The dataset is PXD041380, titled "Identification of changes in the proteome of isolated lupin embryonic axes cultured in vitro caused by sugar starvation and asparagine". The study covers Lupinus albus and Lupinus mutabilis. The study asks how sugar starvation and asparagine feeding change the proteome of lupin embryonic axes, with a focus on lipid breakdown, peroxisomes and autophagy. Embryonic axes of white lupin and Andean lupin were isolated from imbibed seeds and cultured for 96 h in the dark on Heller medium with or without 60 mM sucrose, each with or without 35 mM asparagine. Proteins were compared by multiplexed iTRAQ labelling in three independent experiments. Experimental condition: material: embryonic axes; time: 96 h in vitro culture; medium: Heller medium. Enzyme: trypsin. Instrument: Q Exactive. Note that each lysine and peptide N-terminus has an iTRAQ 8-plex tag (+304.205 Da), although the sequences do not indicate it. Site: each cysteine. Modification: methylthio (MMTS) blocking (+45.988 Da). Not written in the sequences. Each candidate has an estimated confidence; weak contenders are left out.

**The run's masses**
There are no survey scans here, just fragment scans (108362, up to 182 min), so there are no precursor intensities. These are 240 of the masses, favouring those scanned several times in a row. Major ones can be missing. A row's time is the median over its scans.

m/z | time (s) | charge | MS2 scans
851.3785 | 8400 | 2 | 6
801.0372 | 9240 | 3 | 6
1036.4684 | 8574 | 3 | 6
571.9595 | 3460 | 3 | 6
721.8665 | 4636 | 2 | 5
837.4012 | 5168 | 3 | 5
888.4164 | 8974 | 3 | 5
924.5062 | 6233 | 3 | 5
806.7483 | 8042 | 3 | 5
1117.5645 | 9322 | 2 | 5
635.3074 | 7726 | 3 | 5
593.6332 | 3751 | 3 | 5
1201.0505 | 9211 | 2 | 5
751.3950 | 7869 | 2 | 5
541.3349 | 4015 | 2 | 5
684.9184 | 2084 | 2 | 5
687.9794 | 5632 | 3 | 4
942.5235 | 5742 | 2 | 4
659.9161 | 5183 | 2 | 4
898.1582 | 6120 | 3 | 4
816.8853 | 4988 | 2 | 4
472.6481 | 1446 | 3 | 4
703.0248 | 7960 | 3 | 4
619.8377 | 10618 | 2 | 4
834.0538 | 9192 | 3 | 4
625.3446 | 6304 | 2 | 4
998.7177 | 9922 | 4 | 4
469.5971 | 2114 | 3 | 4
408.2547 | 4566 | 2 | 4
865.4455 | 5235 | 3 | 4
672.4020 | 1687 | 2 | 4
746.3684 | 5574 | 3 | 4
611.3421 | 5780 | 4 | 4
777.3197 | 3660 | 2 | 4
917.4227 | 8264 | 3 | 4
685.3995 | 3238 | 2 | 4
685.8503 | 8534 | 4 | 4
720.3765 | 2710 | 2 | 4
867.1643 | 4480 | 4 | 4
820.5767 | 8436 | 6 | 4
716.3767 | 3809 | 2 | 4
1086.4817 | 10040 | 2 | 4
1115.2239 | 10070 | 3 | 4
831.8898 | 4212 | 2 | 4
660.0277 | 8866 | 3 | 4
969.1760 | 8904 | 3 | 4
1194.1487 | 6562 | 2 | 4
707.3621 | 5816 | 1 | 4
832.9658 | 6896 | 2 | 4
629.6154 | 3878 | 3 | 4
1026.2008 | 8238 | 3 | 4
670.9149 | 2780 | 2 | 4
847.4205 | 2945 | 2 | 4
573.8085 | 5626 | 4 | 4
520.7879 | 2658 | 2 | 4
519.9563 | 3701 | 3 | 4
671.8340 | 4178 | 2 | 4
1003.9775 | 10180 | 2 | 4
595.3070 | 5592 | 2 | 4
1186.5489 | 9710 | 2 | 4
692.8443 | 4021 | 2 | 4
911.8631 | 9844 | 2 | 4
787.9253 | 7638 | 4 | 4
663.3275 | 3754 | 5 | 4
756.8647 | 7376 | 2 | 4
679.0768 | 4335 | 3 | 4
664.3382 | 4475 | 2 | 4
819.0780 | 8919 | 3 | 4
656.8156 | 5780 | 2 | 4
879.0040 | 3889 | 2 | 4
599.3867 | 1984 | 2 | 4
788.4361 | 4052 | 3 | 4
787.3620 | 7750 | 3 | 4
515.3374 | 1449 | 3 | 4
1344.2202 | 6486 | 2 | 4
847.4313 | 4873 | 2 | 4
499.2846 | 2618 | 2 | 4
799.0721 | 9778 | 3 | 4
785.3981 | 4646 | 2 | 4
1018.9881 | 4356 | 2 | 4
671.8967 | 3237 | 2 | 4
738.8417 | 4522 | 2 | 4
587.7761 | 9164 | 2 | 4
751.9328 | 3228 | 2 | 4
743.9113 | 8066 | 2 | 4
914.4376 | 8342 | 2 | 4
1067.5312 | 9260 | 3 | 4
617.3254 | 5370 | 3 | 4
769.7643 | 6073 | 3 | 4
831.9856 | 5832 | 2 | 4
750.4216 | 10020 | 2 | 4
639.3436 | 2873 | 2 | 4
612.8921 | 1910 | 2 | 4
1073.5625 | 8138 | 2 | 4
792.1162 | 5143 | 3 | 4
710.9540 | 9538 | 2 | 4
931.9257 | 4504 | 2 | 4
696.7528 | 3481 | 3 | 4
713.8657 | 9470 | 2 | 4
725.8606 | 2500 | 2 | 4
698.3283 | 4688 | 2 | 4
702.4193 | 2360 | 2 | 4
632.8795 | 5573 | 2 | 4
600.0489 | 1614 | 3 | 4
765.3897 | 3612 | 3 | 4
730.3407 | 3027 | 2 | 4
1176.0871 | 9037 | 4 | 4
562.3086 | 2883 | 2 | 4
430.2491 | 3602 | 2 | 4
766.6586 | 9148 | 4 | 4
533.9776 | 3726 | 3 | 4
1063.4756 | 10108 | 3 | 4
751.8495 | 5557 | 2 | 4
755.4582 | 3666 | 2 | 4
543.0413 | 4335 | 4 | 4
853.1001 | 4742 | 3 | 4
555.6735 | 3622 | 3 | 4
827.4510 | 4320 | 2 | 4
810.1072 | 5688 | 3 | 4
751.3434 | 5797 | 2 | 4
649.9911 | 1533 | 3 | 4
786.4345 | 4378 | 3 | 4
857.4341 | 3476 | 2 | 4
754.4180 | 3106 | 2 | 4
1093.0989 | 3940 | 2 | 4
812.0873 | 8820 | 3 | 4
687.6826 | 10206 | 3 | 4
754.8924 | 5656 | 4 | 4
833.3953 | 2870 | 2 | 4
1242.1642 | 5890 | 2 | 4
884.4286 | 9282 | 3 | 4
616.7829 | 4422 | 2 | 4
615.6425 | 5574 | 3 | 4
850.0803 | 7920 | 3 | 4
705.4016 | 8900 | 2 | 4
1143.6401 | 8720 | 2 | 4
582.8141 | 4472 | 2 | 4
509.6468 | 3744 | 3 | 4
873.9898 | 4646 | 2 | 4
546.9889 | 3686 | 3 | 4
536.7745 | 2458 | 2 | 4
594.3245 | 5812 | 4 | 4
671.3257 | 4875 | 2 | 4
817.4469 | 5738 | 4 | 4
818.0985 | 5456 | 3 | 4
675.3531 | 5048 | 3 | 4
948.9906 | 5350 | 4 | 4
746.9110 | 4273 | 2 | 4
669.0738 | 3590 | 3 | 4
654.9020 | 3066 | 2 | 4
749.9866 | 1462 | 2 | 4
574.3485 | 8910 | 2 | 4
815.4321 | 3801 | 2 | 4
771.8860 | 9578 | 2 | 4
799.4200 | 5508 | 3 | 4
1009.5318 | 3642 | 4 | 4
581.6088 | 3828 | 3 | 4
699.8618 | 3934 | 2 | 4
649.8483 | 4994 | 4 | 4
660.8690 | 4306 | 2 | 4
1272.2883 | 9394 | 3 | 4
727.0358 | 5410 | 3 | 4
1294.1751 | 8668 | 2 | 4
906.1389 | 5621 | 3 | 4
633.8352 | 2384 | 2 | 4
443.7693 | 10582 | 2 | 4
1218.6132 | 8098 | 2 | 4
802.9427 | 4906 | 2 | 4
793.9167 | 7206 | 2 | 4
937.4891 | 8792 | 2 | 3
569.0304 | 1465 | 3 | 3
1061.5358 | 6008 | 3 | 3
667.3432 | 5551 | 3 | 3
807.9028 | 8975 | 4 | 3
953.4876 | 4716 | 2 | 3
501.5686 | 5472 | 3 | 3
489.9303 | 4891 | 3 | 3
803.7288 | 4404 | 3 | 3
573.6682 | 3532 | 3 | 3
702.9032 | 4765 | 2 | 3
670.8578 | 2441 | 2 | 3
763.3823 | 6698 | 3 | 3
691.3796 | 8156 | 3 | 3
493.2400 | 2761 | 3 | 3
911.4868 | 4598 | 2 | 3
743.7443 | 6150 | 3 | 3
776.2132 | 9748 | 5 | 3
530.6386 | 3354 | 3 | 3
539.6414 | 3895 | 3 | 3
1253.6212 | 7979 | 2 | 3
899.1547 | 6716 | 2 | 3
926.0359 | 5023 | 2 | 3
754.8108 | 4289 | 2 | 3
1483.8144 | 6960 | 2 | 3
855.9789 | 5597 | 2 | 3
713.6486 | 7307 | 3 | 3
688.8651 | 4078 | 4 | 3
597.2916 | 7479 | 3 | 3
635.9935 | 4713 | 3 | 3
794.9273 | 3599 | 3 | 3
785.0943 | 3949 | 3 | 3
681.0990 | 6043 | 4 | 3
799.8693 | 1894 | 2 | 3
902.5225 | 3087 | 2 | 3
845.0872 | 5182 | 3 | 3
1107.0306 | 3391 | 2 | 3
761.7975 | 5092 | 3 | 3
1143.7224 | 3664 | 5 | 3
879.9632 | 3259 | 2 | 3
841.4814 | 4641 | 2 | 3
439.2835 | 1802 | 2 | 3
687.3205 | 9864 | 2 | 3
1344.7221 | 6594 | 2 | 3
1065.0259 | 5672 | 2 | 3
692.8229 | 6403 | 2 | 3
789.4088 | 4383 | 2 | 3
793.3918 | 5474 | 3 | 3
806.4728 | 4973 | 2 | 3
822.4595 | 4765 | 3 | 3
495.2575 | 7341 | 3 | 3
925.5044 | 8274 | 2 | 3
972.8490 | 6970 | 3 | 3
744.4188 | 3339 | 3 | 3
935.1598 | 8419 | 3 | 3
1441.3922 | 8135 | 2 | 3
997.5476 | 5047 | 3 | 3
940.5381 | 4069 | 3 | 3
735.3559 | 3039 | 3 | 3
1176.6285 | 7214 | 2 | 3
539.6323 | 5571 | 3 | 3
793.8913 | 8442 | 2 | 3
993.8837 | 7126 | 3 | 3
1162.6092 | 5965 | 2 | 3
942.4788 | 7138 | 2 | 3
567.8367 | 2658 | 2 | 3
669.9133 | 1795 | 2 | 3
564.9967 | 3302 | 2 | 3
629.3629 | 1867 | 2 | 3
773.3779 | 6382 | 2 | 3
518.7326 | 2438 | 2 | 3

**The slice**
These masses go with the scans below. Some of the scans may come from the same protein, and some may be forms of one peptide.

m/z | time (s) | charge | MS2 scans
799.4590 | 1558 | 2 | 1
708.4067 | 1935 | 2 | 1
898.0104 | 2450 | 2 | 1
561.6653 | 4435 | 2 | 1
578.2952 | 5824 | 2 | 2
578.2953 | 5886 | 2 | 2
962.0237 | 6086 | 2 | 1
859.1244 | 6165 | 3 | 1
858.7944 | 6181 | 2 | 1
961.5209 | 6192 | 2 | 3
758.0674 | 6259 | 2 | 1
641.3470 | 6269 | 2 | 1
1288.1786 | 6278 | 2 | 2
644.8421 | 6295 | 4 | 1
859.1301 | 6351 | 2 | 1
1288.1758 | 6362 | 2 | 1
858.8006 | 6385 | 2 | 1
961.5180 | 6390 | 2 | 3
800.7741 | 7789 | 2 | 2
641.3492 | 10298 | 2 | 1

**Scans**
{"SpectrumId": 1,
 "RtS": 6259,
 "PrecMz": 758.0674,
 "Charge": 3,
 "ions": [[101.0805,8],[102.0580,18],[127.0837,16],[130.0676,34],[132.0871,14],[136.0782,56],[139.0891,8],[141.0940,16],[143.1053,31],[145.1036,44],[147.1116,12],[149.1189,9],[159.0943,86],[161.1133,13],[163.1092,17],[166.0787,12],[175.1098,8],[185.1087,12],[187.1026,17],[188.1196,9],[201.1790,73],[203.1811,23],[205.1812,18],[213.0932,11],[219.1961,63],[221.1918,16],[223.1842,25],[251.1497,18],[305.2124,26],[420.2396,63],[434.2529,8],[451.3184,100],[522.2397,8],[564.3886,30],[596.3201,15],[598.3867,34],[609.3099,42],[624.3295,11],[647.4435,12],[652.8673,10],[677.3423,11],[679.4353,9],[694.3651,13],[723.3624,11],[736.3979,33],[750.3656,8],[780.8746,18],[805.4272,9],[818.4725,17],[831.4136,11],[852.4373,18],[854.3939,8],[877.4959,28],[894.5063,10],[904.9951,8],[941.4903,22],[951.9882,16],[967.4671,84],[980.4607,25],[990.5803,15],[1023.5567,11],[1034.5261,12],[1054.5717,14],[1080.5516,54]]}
Sequence: DFGLDDIHIDDM[Oxidation]IK isolated at M+1
Estimated confidence: 0.99
Protein: non-specific serine/threonine protein kinase (Lalb_Chr12g0202721, A0A6A5M9D4, Lupinus albus)
Assignments:
451.3184 y1+
941.4903 y5+
1054.5717 y6+
596.3201 y7++
652.8673 y8++
420.2396 b1+
624.3295 b3+
852.4373 b5+
967.4671 b6+
1080.5516 b7+
609.3099 b8++
723.3624 b10++
780.8746 b11++
854.3939 b12++
647.4435 y3-CH4SO+
877.4959 y5-CH4SO+
990.5803 y6-CH4SO+
736.3979 parent-CH4SO+++
305.2124 intact tag

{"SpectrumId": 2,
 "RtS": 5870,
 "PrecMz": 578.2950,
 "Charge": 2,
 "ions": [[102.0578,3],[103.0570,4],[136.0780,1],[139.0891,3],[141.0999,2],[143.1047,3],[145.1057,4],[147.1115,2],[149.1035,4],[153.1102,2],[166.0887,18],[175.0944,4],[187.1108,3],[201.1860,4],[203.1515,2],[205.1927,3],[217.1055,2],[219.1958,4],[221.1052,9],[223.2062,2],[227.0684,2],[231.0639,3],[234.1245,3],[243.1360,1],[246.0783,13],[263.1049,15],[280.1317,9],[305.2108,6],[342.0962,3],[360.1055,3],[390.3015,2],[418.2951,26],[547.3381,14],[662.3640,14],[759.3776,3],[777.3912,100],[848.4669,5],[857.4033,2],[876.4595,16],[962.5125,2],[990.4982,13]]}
Sequence: LEDDVNF
Estimated confidence: 0.98
Protein: Protein disulfide-isomerase (LLUT_LOCUS5140, A0AAV1W450, Lupinus luteus)
Assignments:
280.1317 y2+
418.2951 b1+
547.3381 b2+
662.3640 b3+
777.3912 b4+
876.4595 b5+
990.4982 b6+
263.1049 y2-NH3+
759.3776 b4-H2O+
390.3015 a1+
848.4669 a5+
962.5125 a6+
360.1055 int. EDD
305.2108 intact tag

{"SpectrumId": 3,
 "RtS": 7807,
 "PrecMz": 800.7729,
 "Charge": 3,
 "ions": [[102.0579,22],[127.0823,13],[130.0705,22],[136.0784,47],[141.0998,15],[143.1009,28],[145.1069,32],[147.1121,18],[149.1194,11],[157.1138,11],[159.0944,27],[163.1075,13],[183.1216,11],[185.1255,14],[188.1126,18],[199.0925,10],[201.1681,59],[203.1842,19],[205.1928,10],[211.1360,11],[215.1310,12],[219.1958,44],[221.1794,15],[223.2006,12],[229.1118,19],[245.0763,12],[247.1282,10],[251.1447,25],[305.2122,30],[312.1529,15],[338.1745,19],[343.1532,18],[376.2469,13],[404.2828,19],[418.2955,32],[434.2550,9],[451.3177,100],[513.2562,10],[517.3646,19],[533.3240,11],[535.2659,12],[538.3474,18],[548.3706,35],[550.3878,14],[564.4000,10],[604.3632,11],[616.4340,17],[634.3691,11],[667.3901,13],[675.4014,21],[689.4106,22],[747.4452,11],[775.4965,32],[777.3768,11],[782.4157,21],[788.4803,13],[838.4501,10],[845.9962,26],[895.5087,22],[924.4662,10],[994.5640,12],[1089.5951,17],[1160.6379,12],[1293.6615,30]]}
Sequence: IVVGDN[Deamidated]FDQIVLDESK
Estimated confidence: 0.60
Competing matches: IVVGDNFDQ[Deamidated]IVLDESK (0.25)
Protein: Protein disulfide-isomerase (LLUT_LOCUS5140, A0AAV1W450, Lupinus luteus)
Assignments (top candidate):
451.3177 y1+
538.3474 y2+
667.3901 y3+
782.4157 y4+
895.5087 y5+
994.5640 y6+
418.2955 b1+
517.3646 b2+
616.4340 b3+
788.4803 b5+
1293.6615 b9+
305.2122 intact tag

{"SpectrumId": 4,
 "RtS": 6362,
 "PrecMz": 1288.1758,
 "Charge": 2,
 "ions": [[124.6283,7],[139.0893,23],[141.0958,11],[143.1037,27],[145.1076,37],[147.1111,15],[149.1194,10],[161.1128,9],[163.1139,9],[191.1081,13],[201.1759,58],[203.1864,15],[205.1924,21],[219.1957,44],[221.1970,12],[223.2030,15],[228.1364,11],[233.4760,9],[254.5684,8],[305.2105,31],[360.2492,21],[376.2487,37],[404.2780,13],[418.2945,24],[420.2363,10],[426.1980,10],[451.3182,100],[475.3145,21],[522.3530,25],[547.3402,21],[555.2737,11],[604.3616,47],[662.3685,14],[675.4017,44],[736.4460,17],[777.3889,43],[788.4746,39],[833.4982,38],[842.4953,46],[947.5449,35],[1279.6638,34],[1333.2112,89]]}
Against scan 2, the neutral mass is about 1419.76 Da heavier. The peaks in common include scan 2's b1+, b2+, b3+ and b4+.
Sequence: LEDDVNFYQTVNPDVAK
Estimated confidence: 0.99
Protein: Protein disulfide-isomerase (LLUT_LOCUS5140, A0AAV1W450, Lupinus luteus) (or a close relative)
Assignments:
451.3182 y1+
522.3530 y2+
736.4460 y4+
833.4982 y5+
947.5449 y6+
418.2945 b1+
547.3402 b2+
662.3685 b3+
777.3889 b4+
1279.6638 parent-NH3++
426.1980 int. VNPD
305.2105 intact tag

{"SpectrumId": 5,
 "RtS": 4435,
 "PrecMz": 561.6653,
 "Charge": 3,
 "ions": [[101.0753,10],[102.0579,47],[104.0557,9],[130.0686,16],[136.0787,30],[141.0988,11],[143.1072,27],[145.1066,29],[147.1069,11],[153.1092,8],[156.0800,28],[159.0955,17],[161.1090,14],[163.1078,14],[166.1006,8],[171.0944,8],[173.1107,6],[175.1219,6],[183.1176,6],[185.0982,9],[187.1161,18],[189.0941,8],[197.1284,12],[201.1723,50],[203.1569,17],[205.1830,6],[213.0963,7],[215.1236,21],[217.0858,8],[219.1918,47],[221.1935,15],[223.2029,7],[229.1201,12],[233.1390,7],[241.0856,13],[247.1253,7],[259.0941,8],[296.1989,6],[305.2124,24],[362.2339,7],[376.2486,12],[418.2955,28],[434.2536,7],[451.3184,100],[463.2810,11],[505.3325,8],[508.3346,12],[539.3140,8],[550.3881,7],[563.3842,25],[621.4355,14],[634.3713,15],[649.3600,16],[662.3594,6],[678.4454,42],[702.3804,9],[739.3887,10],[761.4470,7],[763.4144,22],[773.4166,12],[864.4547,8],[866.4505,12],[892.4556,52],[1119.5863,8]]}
Sequence: LSEEEIGGLK
Estimated confidence: 0.99
Protein: non-specific serine/threonine protein kinase (Lalb_Chr12g0202721, A0A6A5M9D4, Lupinus albus)
Assignments:
451.3184 y1+
678.4454 y4+
418.2955 b1+
505.3325 b2+
634.3713 b3+
763.4144 b4+
892.4556 b5+
1119.5863 b8+
305.2124 intact tag

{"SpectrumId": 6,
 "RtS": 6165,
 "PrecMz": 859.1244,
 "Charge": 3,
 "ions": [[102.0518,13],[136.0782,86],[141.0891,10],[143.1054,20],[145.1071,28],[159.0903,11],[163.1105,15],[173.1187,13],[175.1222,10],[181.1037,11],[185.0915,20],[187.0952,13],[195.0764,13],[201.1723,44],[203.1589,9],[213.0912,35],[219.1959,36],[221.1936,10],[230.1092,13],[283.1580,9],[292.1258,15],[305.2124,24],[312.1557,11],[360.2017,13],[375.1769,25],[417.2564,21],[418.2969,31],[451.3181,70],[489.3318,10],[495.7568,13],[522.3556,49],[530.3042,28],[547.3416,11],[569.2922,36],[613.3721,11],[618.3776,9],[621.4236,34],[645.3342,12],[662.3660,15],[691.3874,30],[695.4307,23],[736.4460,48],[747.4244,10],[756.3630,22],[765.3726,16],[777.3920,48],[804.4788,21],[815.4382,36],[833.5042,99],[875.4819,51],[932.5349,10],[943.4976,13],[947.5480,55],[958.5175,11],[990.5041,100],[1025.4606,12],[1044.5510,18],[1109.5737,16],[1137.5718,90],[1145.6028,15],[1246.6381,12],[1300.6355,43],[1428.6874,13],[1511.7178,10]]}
The same neutral mass as scan 4, at another charge, but 3 min earlier. Recurring here: scan 4's b2+, b3+, b4+, y1+, y2+, y4+, y5+ and y6+.
Sequence: LEDDVNFYQTVNPDVAK
Estimated confidence: 0.99
Protein: Protein disulfide-isomerase (LLUT_LOCUS5140, A0AAV1W450, Lupinus luteus) (or a close relative)
Assignments:
451.3181 y1+
522.3556 y2+
621.4236 y3+
736.4460 y4+
833.5042 y5+
417.2564 y5++
947.5480 y6+
418.2969 b1+
547.3416 b2+
662.3660 b3+
777.3920 b4+
990.5041 b6+
1137.5718 b7+
1300.6355 b8+
1428.6874 b9+
1109.5737 a7+
312.1557 int. PDV
136.0782 immonium Y
305.2124 intact tag

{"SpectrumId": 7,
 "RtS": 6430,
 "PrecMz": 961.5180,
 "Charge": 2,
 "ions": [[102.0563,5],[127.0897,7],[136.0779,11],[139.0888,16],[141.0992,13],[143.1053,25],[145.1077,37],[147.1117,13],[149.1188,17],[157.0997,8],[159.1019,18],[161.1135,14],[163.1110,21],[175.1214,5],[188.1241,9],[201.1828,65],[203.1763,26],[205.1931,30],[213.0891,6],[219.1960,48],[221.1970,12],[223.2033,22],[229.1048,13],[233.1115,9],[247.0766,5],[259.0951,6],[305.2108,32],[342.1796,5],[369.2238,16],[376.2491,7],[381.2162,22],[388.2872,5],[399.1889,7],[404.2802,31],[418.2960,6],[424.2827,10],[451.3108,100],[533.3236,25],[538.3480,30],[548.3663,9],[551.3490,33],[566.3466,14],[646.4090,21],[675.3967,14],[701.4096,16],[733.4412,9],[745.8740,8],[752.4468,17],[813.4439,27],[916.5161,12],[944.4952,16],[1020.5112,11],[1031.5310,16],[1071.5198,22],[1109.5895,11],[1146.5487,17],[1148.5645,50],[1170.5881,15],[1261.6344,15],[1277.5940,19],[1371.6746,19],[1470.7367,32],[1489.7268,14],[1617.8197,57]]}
Sequence: FVFN[Deamidated]EEVSVDK
Estimated confidence: 0.98
Protein: Protein disulfide-isomerase (LLUT_LOCUS5140, A0AAV1W450, Lupinus luteus)
Assignments:
451.3108 y1+
566.3466 y2+
752.4468 y4+
1109.5895 y7+
1371.6746 y9+
1470.7367 y10+
551.3490 b2+
813.4439 b4+
1071.5198 b6+
1170.5881 b7+
533.3236 b2-H2O+
424.2827 a1+
305.2108 intact tag

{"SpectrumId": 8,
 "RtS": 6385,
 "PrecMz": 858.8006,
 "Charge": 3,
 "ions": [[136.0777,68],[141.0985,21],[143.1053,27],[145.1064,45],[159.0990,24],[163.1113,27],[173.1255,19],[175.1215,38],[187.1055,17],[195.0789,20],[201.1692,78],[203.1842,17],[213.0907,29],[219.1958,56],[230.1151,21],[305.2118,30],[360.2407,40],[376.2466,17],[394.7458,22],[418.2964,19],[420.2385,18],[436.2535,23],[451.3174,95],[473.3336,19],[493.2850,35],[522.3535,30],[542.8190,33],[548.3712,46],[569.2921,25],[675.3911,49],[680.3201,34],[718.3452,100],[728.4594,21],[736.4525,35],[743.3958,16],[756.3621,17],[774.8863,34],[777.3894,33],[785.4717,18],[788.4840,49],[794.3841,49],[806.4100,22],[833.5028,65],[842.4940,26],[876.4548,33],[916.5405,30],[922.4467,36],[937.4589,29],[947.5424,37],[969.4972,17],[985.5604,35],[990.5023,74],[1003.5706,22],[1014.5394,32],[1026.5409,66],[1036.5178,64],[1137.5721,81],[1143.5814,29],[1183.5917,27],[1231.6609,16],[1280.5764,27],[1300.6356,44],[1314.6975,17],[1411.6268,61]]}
Relative to scan 2, this peptide measures about 1418.80 Da heavier. The peaks in common include scan 2's b1+, b4+, b5+ and b6+.
Sequence: LEDDVNFYQTVNPNVAK
Estimated confidence: 0.90
Protein: Protein disulfide-isomerase (LLUT_LOCUS5140, A0AAV1W450, Lupinus luteus)
Assignments:
451.3174 y1+
522.3535 y2+
418.2964 b1+
777.3894 b4+
876.4548 b5+
990.5023 b6+
1137.5721 b7+
1300.6356 b8+
136.0777 immonium Y
305.2118 intact tag

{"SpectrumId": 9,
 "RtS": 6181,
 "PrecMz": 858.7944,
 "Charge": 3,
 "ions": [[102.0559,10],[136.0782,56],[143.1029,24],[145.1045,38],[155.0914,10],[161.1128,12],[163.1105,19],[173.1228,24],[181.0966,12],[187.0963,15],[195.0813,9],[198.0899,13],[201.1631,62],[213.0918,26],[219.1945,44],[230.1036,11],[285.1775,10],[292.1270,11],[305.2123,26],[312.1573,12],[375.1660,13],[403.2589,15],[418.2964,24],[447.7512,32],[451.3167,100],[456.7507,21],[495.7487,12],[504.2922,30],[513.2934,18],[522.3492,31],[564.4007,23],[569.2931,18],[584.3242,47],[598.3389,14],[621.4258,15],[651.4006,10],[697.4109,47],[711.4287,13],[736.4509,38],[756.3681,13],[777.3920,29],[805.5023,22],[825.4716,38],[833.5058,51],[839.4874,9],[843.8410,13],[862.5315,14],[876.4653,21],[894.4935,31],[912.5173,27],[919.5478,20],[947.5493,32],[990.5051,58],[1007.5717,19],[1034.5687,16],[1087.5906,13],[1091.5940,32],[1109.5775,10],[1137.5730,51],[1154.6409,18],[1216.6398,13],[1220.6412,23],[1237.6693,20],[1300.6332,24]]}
The same precursor as scan 8, but 3 min earlier. Recurring here: scan 8's b1+, b4+, b5+, b6+, b7+, b8+, y1+ and y2+.
Sequence: LEDDVNFYQTVNPNVAK
Estimated confidence: 0.99
Protein: Protein disulfide-isomerase (LLUT_LOCUS5140, A0AAV1W450, Lupinus luteus)
Assignments:
451.3167 y1+
522.3492 y2+
621.4258 y3+
418.2964 b1+
777.3920 b4+
876.4653 b5+
990.5051 b6+
1137.5730 b7+
1300.6332 b8+
1109.5775 a7+
102.0559 immonium E
136.0782 immonium Y
305.2123 intact tag

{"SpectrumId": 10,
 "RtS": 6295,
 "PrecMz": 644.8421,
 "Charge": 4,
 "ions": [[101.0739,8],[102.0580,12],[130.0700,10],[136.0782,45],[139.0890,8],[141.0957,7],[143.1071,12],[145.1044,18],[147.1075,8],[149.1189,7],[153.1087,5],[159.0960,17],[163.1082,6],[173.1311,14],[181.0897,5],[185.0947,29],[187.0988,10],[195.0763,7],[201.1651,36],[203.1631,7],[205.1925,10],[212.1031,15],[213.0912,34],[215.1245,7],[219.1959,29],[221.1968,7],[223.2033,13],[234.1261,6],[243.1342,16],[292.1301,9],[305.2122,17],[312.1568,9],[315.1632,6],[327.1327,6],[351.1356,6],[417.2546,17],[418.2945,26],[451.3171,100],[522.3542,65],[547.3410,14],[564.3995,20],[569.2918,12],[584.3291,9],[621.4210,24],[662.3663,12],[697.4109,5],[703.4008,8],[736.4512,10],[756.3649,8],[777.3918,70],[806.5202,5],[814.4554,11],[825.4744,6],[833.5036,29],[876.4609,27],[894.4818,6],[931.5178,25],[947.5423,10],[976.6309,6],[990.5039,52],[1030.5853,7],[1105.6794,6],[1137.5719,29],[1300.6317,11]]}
Sequence: LEDDVNFYQTVNPDVAK isolated at M+1
Estimated confidence: 0.95
Protein: Protein disulfide-isomerase (LLUT_LOCUS5140, A0AAV1W450, Lupinus luteus) (or a close relative)
Assignments:
451.3171 y1+
522.3542 y2+
621.4210 y3+
736.4512 y4+
833.5036 y5+
417.2546 y5++
947.5423 y6+
418.2945 b1+
547.3410 b2+
662.3663 b3+
777.3918 b4+
876.4609 b5+
990.5039 b6+
1137.5719 b7+
1300.6317 b8+
212.1031 int. NP
292.1301 int. YQ
312.1568 int. PDV
315.1632 int. TVN
136.0782 immonium Y
305.2122 intact tag

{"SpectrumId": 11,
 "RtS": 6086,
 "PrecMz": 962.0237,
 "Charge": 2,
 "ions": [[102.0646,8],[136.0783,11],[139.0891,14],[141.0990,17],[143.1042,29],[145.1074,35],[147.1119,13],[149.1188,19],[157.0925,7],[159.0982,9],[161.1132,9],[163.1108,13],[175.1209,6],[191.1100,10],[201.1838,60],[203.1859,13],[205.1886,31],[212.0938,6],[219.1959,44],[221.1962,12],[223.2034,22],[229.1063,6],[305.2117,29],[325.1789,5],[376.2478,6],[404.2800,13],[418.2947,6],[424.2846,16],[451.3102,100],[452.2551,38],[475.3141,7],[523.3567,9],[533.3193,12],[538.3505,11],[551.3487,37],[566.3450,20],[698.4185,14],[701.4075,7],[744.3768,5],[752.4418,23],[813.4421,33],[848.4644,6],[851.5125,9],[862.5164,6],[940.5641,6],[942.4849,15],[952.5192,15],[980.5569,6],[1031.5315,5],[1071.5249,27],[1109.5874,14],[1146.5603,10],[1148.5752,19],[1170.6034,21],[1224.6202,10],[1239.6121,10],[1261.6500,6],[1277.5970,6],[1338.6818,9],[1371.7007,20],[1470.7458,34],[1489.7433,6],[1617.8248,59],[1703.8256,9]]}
Sequence: FVFN[Deamidated]EEVSVDK isolated at M+1
Estimated confidence: 0.90
Protein: Protein disulfide-isomerase (LLUT_LOCUS5140, A0AAV1W450, Lupinus luteus)
Assignments:
451.3102 y1+
566.3450 y2+
752.4418 y4+
851.5125 y5+
980.5569 y6+
1109.5874 y7+
1224.6202 y8+
1371.7007 y9+
1470.7458 y10+
551.3487 b2+
698.4185 b3+
813.4421 b4+
942.4849 b5+
1071.5249 b6+
1170.6034 b7+
1239.6121 b8-H2O+
1338.6818 b9-H2O+
424.2846 a1+
523.3567 a2+
952.5192 parent-H2O++
305.2117 intact tag

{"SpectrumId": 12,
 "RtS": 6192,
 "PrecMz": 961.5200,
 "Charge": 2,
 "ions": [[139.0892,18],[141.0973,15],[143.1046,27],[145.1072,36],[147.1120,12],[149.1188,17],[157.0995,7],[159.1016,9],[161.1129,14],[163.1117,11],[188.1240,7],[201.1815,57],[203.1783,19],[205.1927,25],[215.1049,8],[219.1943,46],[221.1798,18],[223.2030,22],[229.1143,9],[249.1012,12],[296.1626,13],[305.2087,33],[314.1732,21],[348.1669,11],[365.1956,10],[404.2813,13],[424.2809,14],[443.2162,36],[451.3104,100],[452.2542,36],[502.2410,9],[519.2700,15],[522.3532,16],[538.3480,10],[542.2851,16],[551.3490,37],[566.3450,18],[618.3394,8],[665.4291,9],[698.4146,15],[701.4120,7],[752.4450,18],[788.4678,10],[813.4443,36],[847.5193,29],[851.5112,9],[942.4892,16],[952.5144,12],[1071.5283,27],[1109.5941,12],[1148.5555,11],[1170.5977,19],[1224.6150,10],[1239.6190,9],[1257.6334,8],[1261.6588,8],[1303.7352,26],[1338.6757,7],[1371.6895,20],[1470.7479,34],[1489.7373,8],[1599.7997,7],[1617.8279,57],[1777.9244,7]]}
Same precursor as scan 7, but 4 min earlier. Recurring here: that scan's b6+, b7+, y1+, y2+, y4+, y7+, y9+ and y10+.
Sequence: FVFN[Deamidated]EEVSVDK
Estimated confidence: 0.99
Protein: Protein disulfide-isomerase (LLUT_LOCUS5140, A0AAV1W450, Lupinus luteus)
Assignments:
451.3104 y1+
566.3450 y2+
752.4450 y4+
851.5112 y5+
1109.5941 y7+
1224.6150 y8+
1371.6895 y9+
1470.7479 y10+
551.3490 b2+
698.4146 b3+
813.4443 b4+
942.4892 b5+
1071.5283 b6+
1170.5977 b7+
1257.6334 b8+
1239.6190 b8-H2O+
1338.6757 b9-H2O+
424.2809 a1+
952.5144 parent-H2O++

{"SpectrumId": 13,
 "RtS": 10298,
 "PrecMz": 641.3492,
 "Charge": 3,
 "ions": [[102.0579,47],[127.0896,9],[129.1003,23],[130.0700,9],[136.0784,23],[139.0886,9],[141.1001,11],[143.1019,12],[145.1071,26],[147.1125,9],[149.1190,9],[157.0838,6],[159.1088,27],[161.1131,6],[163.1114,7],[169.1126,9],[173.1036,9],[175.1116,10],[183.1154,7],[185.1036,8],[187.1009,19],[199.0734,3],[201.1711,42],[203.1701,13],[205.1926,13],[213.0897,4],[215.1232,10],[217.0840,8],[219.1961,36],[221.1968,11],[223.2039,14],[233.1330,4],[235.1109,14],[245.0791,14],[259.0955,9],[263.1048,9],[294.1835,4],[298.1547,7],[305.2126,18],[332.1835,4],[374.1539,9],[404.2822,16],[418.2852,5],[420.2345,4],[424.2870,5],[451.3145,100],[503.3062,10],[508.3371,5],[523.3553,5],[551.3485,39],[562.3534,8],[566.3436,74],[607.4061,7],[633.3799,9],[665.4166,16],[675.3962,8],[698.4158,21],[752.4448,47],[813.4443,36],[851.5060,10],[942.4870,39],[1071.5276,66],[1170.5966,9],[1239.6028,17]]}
The same neutral mass as scan 12, in a different charge state, but 68 min later. Shared peaks include scan 12's b4+, b5+, b6+, b7+, y1+, y2+, y4+ and y5+.
Sequence: FVFN[Deamidated]EEVSVDK
Estimated confidence: 0.98
Protein: Protein disulfide-isomerase (LLUT_LOCUS5140, A0AAV1W450, Lupinus luteus)
Assignments:
451.3145 y1+
566.3436 y2+
665.4166 y3+
752.4448 y4+
851.5060 y5+
551.3485 b2+
698.4158 b3+
813.4443 b4+
942.4870 b5+
1071.5276 b6+
1170.5966 b7+
424.2870 a1+
523.3553 a2+
305.2126 intact tag

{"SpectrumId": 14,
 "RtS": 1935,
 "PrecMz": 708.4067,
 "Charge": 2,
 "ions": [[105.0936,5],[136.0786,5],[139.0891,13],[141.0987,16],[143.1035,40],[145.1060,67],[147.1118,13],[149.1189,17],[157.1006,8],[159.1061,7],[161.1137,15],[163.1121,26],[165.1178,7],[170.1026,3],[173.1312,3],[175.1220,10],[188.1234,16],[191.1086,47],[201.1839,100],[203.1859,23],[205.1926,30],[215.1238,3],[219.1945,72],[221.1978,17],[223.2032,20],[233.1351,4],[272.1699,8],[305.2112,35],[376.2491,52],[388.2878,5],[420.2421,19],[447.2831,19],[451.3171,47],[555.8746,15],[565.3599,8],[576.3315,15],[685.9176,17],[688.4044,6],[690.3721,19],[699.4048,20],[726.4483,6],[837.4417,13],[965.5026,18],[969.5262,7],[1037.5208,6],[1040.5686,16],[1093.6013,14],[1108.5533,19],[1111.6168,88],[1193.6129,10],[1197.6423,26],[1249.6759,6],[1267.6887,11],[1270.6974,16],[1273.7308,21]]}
Sequence: AAENFQK
Estimated confidence: 0.99
Protein: Putative DNAJ-containing protein (Lalb_Chr03g0032891, A0A6A5PIG2, Lupinus albus)
Assignments:
451.3171 y1+
726.4483 y3+
969.5262 y5+
1040.5686 y6+
376.2491 b1+
447.2831 b2+
576.3315 b3+
690.3721 b4+
837.4417 b5+
965.5026 b6+
699.4048 parent-H2O++
305.2112 intact tag

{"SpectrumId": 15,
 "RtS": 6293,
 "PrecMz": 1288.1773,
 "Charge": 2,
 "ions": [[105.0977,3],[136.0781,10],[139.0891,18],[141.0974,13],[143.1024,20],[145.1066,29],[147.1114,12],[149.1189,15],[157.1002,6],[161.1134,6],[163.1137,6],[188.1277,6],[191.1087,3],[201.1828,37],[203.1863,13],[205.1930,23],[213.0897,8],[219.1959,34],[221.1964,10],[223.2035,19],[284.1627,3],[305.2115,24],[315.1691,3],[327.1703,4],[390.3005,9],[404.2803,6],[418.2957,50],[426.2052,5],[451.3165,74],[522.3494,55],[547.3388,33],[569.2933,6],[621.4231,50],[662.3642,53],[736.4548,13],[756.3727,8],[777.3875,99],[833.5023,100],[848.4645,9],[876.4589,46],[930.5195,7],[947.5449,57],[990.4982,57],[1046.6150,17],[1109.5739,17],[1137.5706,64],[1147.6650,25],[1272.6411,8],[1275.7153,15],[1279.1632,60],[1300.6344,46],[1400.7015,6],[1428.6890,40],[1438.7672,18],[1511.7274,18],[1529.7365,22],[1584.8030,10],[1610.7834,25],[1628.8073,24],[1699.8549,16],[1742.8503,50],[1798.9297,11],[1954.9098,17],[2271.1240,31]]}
Same precursor as scan 4. Shared peaks include that scan's b2+, b3+, b4+, y1+, y2+, y4+, y5+ and y6+.
Sequence: LEDDVNFYQTVNPDVAK
Estimated confidence: 0.99
Protein: Protein disulfide-isomerase (LLUT_LOCUS5140, A0AAV1W450, Lupinus luteus) (or a close relative)
Assignments:
451.3165 y1+
522.3494 y2+
621.4231 y3+
736.4548 y4+
833.5023 y5+
947.5449 y6+
1046.6150 y7+
1147.6650 y8+
1275.7153 y9+
1438.7672 y10+
418.2957 b1+
547.3388 b2+
662.3642 b3+
777.3875 b4+
876.4589 b5+
990.4982 b6+
1137.5706 b7+
1300.6344 b8+
1428.6890 b9+
1529.7365 b10+
1628.8073 b11+
1742.8503 b12+
1954.9098 b14+
930.5195 y6-NH3+
1511.7274 b10-H2O+
1610.7834 b11-H2O+
390.3005 a1+
848.4645 a5+
1109.5739 a7+
1272.6411 a8+
1400.7015 a9+
1279.1632 parent-H2O++
136.0781 immonium Y
305.2115 intact tag

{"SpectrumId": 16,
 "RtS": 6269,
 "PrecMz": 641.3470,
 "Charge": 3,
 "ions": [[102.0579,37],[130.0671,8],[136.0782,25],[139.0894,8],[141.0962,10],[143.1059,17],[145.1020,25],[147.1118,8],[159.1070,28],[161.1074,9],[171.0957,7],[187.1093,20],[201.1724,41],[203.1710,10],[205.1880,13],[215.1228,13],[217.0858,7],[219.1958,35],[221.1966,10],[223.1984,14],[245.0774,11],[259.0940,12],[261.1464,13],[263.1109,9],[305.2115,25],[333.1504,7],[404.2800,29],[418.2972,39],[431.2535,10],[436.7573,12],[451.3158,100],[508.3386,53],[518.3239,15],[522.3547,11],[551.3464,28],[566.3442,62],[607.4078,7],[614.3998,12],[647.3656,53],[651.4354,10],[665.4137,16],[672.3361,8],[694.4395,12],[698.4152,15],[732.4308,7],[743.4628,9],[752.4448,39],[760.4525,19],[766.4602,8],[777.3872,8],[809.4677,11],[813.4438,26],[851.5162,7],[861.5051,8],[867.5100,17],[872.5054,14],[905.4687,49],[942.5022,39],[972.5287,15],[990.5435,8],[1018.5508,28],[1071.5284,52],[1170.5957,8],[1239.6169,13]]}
Same neutral mass as scan 7, at another charge, but 3 min earlier. The peaks in common include that scan's b2+, b4+, b6+, b7+, y1+, y2+ and y4+.
Sequence: FVFN[Deamidated]EEVSVDK
Estimated confidence: 0.98
Protein: Protein disulfide-isomerase (LLUT_LOCUS5140, A0AAV1W450, Lupinus luteus)
Assignments:
451.3158 y1+
566.3442 y2+
665.4137 y3+
752.4448 y4+
851.5162 y5+
551.3464 b2+
698.4152 b3+
813.4438 b4+
1071.5284 b6+
1170.5957 b7+
1239.6169 b8-H2O+
305.2115 intact tag

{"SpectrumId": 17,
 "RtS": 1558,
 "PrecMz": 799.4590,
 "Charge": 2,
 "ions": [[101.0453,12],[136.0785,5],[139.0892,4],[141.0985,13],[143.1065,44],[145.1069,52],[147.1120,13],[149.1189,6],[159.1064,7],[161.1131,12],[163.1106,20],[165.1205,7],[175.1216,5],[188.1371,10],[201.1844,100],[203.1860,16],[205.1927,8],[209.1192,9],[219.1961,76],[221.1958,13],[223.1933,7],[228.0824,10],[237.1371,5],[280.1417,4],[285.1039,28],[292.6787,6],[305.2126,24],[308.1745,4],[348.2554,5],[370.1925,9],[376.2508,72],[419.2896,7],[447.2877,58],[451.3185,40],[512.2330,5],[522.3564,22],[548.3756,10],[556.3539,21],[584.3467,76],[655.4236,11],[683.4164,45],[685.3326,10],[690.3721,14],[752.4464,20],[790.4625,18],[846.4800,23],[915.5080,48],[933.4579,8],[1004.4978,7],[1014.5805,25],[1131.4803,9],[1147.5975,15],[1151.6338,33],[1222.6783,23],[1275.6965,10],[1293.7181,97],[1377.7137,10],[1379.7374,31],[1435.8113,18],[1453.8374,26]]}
Sequence: AAHVYTEAK
Estimated confidence: 0.99
Protein: Galactokinase (LLUT_LOCUS26493, A0AAV1XW40, Lupinus luteus)
Assignments:
451.3185 y1+
522.3564 y2+
752.4464 y4+
915.5080 y5+
1014.5805 y6+
1151.6338 y7+
1222.6783 y8+
376.2508 b1+
447.2877 b2+
584.3467 b3+
683.4164 b4+
846.4800 b5+
1147.5975 b8+
348.2554 a1+
419.2896 a2+
556.3539 a3+
655.4236 a4+
790.4625 parent-H2O++
237.1371 int. HV
308.1745 int. AHV
136.0785 immonium Y
305.2126 intact tag

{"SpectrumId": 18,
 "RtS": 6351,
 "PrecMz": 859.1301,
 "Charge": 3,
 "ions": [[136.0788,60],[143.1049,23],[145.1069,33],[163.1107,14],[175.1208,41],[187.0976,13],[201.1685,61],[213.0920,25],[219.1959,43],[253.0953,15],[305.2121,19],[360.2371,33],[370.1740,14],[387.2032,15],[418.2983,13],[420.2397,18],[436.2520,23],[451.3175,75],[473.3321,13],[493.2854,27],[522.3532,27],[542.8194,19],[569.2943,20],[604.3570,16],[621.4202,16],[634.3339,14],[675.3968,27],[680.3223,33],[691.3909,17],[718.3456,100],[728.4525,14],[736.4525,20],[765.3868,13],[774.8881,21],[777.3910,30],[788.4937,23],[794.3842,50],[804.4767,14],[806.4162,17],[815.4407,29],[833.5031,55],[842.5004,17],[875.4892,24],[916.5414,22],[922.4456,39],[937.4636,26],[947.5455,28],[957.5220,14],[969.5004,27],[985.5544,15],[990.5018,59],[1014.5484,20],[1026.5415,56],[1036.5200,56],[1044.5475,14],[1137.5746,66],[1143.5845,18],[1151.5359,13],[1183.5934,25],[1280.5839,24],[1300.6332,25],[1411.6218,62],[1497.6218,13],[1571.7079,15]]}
The same precursor as scan 6, but 3 min later. Shared peaks include scan 6's b7+, b8+, y1+, y2+, y3+, y4+, y5+ and y6+.
Sequence: LEDDVNFYQTVNPDVAK
Estimated confidence: 0.90
Protein: Protein disulfide-isomerase (LLUT_LOCUS5140, A0AAV1W450, Lupinus luteus) (or a close relative)
Assignments:
451.3175 y1+
522.3532 y2+
621.4202 y3+
736.4525 y4+
833.5031 y5+
947.5455 y6+
418.2983 b1+
777.3910 b4+
990.5018 b6+
1137.5746 b7+
1300.6332 b8+
305.2121 intact tag
Probably mixed in: MEDLEPFYPDR [z=2] - b3+ 680.3223, y6+ 794.3842, b5+ 922.4456, y9+ 1151.5359, y10+ 1280.5839

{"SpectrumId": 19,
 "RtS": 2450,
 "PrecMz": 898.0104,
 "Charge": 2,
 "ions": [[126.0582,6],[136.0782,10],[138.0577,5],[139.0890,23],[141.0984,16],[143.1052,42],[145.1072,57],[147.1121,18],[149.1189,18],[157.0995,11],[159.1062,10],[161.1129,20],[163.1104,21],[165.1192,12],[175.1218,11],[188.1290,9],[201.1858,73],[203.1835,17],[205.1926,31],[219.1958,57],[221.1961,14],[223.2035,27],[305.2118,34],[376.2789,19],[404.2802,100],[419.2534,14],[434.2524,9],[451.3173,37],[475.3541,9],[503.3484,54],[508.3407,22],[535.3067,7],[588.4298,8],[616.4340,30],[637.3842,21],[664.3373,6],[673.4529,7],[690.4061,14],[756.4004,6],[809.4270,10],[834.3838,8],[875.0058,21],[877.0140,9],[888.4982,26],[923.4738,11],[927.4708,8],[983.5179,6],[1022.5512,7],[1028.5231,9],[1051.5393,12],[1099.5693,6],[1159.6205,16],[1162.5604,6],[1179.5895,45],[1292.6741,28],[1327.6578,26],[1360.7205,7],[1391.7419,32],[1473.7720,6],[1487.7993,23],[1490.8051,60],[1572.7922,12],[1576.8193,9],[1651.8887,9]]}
Sequence: VVIGAQNGDEGK
Estimated confidence: 0.99
Protein: Acid beta-fructofuranosidase (Lalb_Chr24g0399711, A0A6A4NI03, Lupinus albus)
Assignments:
451.3173 y1+
508.3407 y2+
637.3842 y3+
809.4270 y5+
923.4738 y6+
1051.5393 y7+
1179.5895 y9+
1292.6741 y10+
1391.7419 y11+
404.2802 b1+
503.3484 b2+
616.4340 b3+
673.4529 b4+
1162.5604 y9-NH3+
475.3541 a2+
305.2118 intact tag

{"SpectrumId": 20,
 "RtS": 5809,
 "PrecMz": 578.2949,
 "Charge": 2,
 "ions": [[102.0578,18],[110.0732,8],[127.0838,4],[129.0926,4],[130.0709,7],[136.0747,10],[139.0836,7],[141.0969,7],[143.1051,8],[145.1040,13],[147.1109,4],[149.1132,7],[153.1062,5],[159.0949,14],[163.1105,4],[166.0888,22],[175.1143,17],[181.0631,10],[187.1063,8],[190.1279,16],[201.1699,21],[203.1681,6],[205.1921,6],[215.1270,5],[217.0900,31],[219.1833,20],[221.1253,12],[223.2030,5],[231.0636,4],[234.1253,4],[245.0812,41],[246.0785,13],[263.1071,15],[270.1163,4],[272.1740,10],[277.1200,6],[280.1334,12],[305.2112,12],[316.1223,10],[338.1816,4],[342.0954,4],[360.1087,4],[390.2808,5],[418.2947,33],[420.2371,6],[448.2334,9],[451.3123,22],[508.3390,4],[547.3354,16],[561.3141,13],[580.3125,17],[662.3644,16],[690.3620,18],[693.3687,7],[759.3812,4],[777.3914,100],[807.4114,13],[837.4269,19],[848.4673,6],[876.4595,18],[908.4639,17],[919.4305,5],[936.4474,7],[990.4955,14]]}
Same precursor as scan 2. The peaks in common include scan 2's b1+, b2+, b3+, b4+, b5+, b6+ and y2+.
Sequence: LEDDVNF
Estimated confidence: 0.98
Protein: Protein disulfide-isomerase (LLUT_LOCUS5140, A0AAV1W450, Lupinus luteus)
Assignments:
166.0888 y1+
280.1334 y2+
418.2947 b1+
547.3354 b2+
662.3644 b3+
777.3914 b4+
876.4595 b5+
990.4955 b6+
263.1071 y2-NH3+
759.3812 b4-H2O+
848.4673 a5+
305.2112 intact tag

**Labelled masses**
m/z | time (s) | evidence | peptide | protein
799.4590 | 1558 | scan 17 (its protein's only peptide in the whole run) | AAHVYTEAK | Galactokinase (A0AAV1XW40) (rests on one peptide)
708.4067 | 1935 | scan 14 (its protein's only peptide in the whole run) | AAENFQK | Putative DNAJ-containing protein (A0A6A5PIG2) (rests on one peptide)
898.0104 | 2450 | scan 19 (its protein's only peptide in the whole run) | VVIGAQNGDEGK | Acid beta-fructofuranosidase (A0A6A4NI03) (rests on one peptide)
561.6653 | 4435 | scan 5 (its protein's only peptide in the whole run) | LSEEEIGGLK | non-specific serine/threonine protein kinase (A0A6A5M9D4) (rests on one peptide)
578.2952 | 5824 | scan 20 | LEDDVNF | Protein disulfide-isomerase (A0AAV1W450)
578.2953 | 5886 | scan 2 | LEDDVNF | Protein disulfide-isomerase (A0AAV1W450)
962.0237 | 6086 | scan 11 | FVFN[Deamidated]EEVSVDK isolated at M+1 | Protein disulfide-isomerase (A0AAV1W450)
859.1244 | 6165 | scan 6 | LEDDVNFYQTVNPDVAK | Protein disulfide-isomerase (A0AAV1W450) (or a close relative)
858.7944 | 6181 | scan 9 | LEDDVNFYQTVNPNVAK | Protein disulfide-isomerase (A0AAV1W450)
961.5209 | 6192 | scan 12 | FVFN[Deamidated]EEVSVDK | Protein disulfide-isomerase (A0AAV1W450)
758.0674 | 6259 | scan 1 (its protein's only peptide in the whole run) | DFGLDDIHIDDM[Oxidation]IK isolated at M+1 | non-specific serine/threonine protein kinase (A0A6A5M9D4) (rests on one peptide)
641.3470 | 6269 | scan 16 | FVFN[Deamidated]EEVSVDK | Protein disulfide-isomerase (A0AAV1W450)
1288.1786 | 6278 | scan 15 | LEDDVNFYQTVNPDVAK | Protein disulfide-isomerase (A0AAV1W450) (or a close relative)
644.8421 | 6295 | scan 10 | LEDDVNFYQTVNPDVAK isolated at M+1 | Protein disulfide-isomerase (A0AAV1W450) (or a close relative)
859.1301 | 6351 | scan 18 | LEDDVNFYQTVNPDVAK | Protein disulfide-isomerase (A0AAV1W450) (or a close relative)
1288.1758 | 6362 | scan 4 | LEDDVNFYQTVNPDVAK | Protein disulfide-isomerase (A0AAV1W450) (or a close relative)
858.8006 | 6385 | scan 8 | LEDDVNFYQTVNPNVAK | Protein disulfide-isomerase (A0AAV1W450)
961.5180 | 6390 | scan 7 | FVFN[Deamidated]EEVSVDK | Protein disulfide-isomerase (A0AAV1W450)
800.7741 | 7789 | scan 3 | IVVGDN[Deamidated]FDQIVLDESK (uncertain) | Protein disulfide-isomerase (A0AAV1W450)
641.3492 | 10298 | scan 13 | FVFN[Deamidated]EEVSVDK | Protein disulfide-isomerase (A0AAV1W450)

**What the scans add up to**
- Scans 1 and 5: 2 peptides of non-specific serine/threonine protein kinase (Lalb_Chr12g0202721, A0A6A5M9D4, Lupinus albus). These scans cover residues 328-337 and 434-447 of its 503 residues.
- Scans 2, 3, 4, 6, 7, 8, 9, 10, 11, 12, 13, 15, 16, 18 and 20: 5 peptides of Protein disulfide-isomerase (LLUT_LOCUS5140, A0AAV1W450, Lupinus luteus). These scans cover residues 247-263, 398-408 and 440-455 of its 579 residues. 1 of the peptides could also come from a close relative.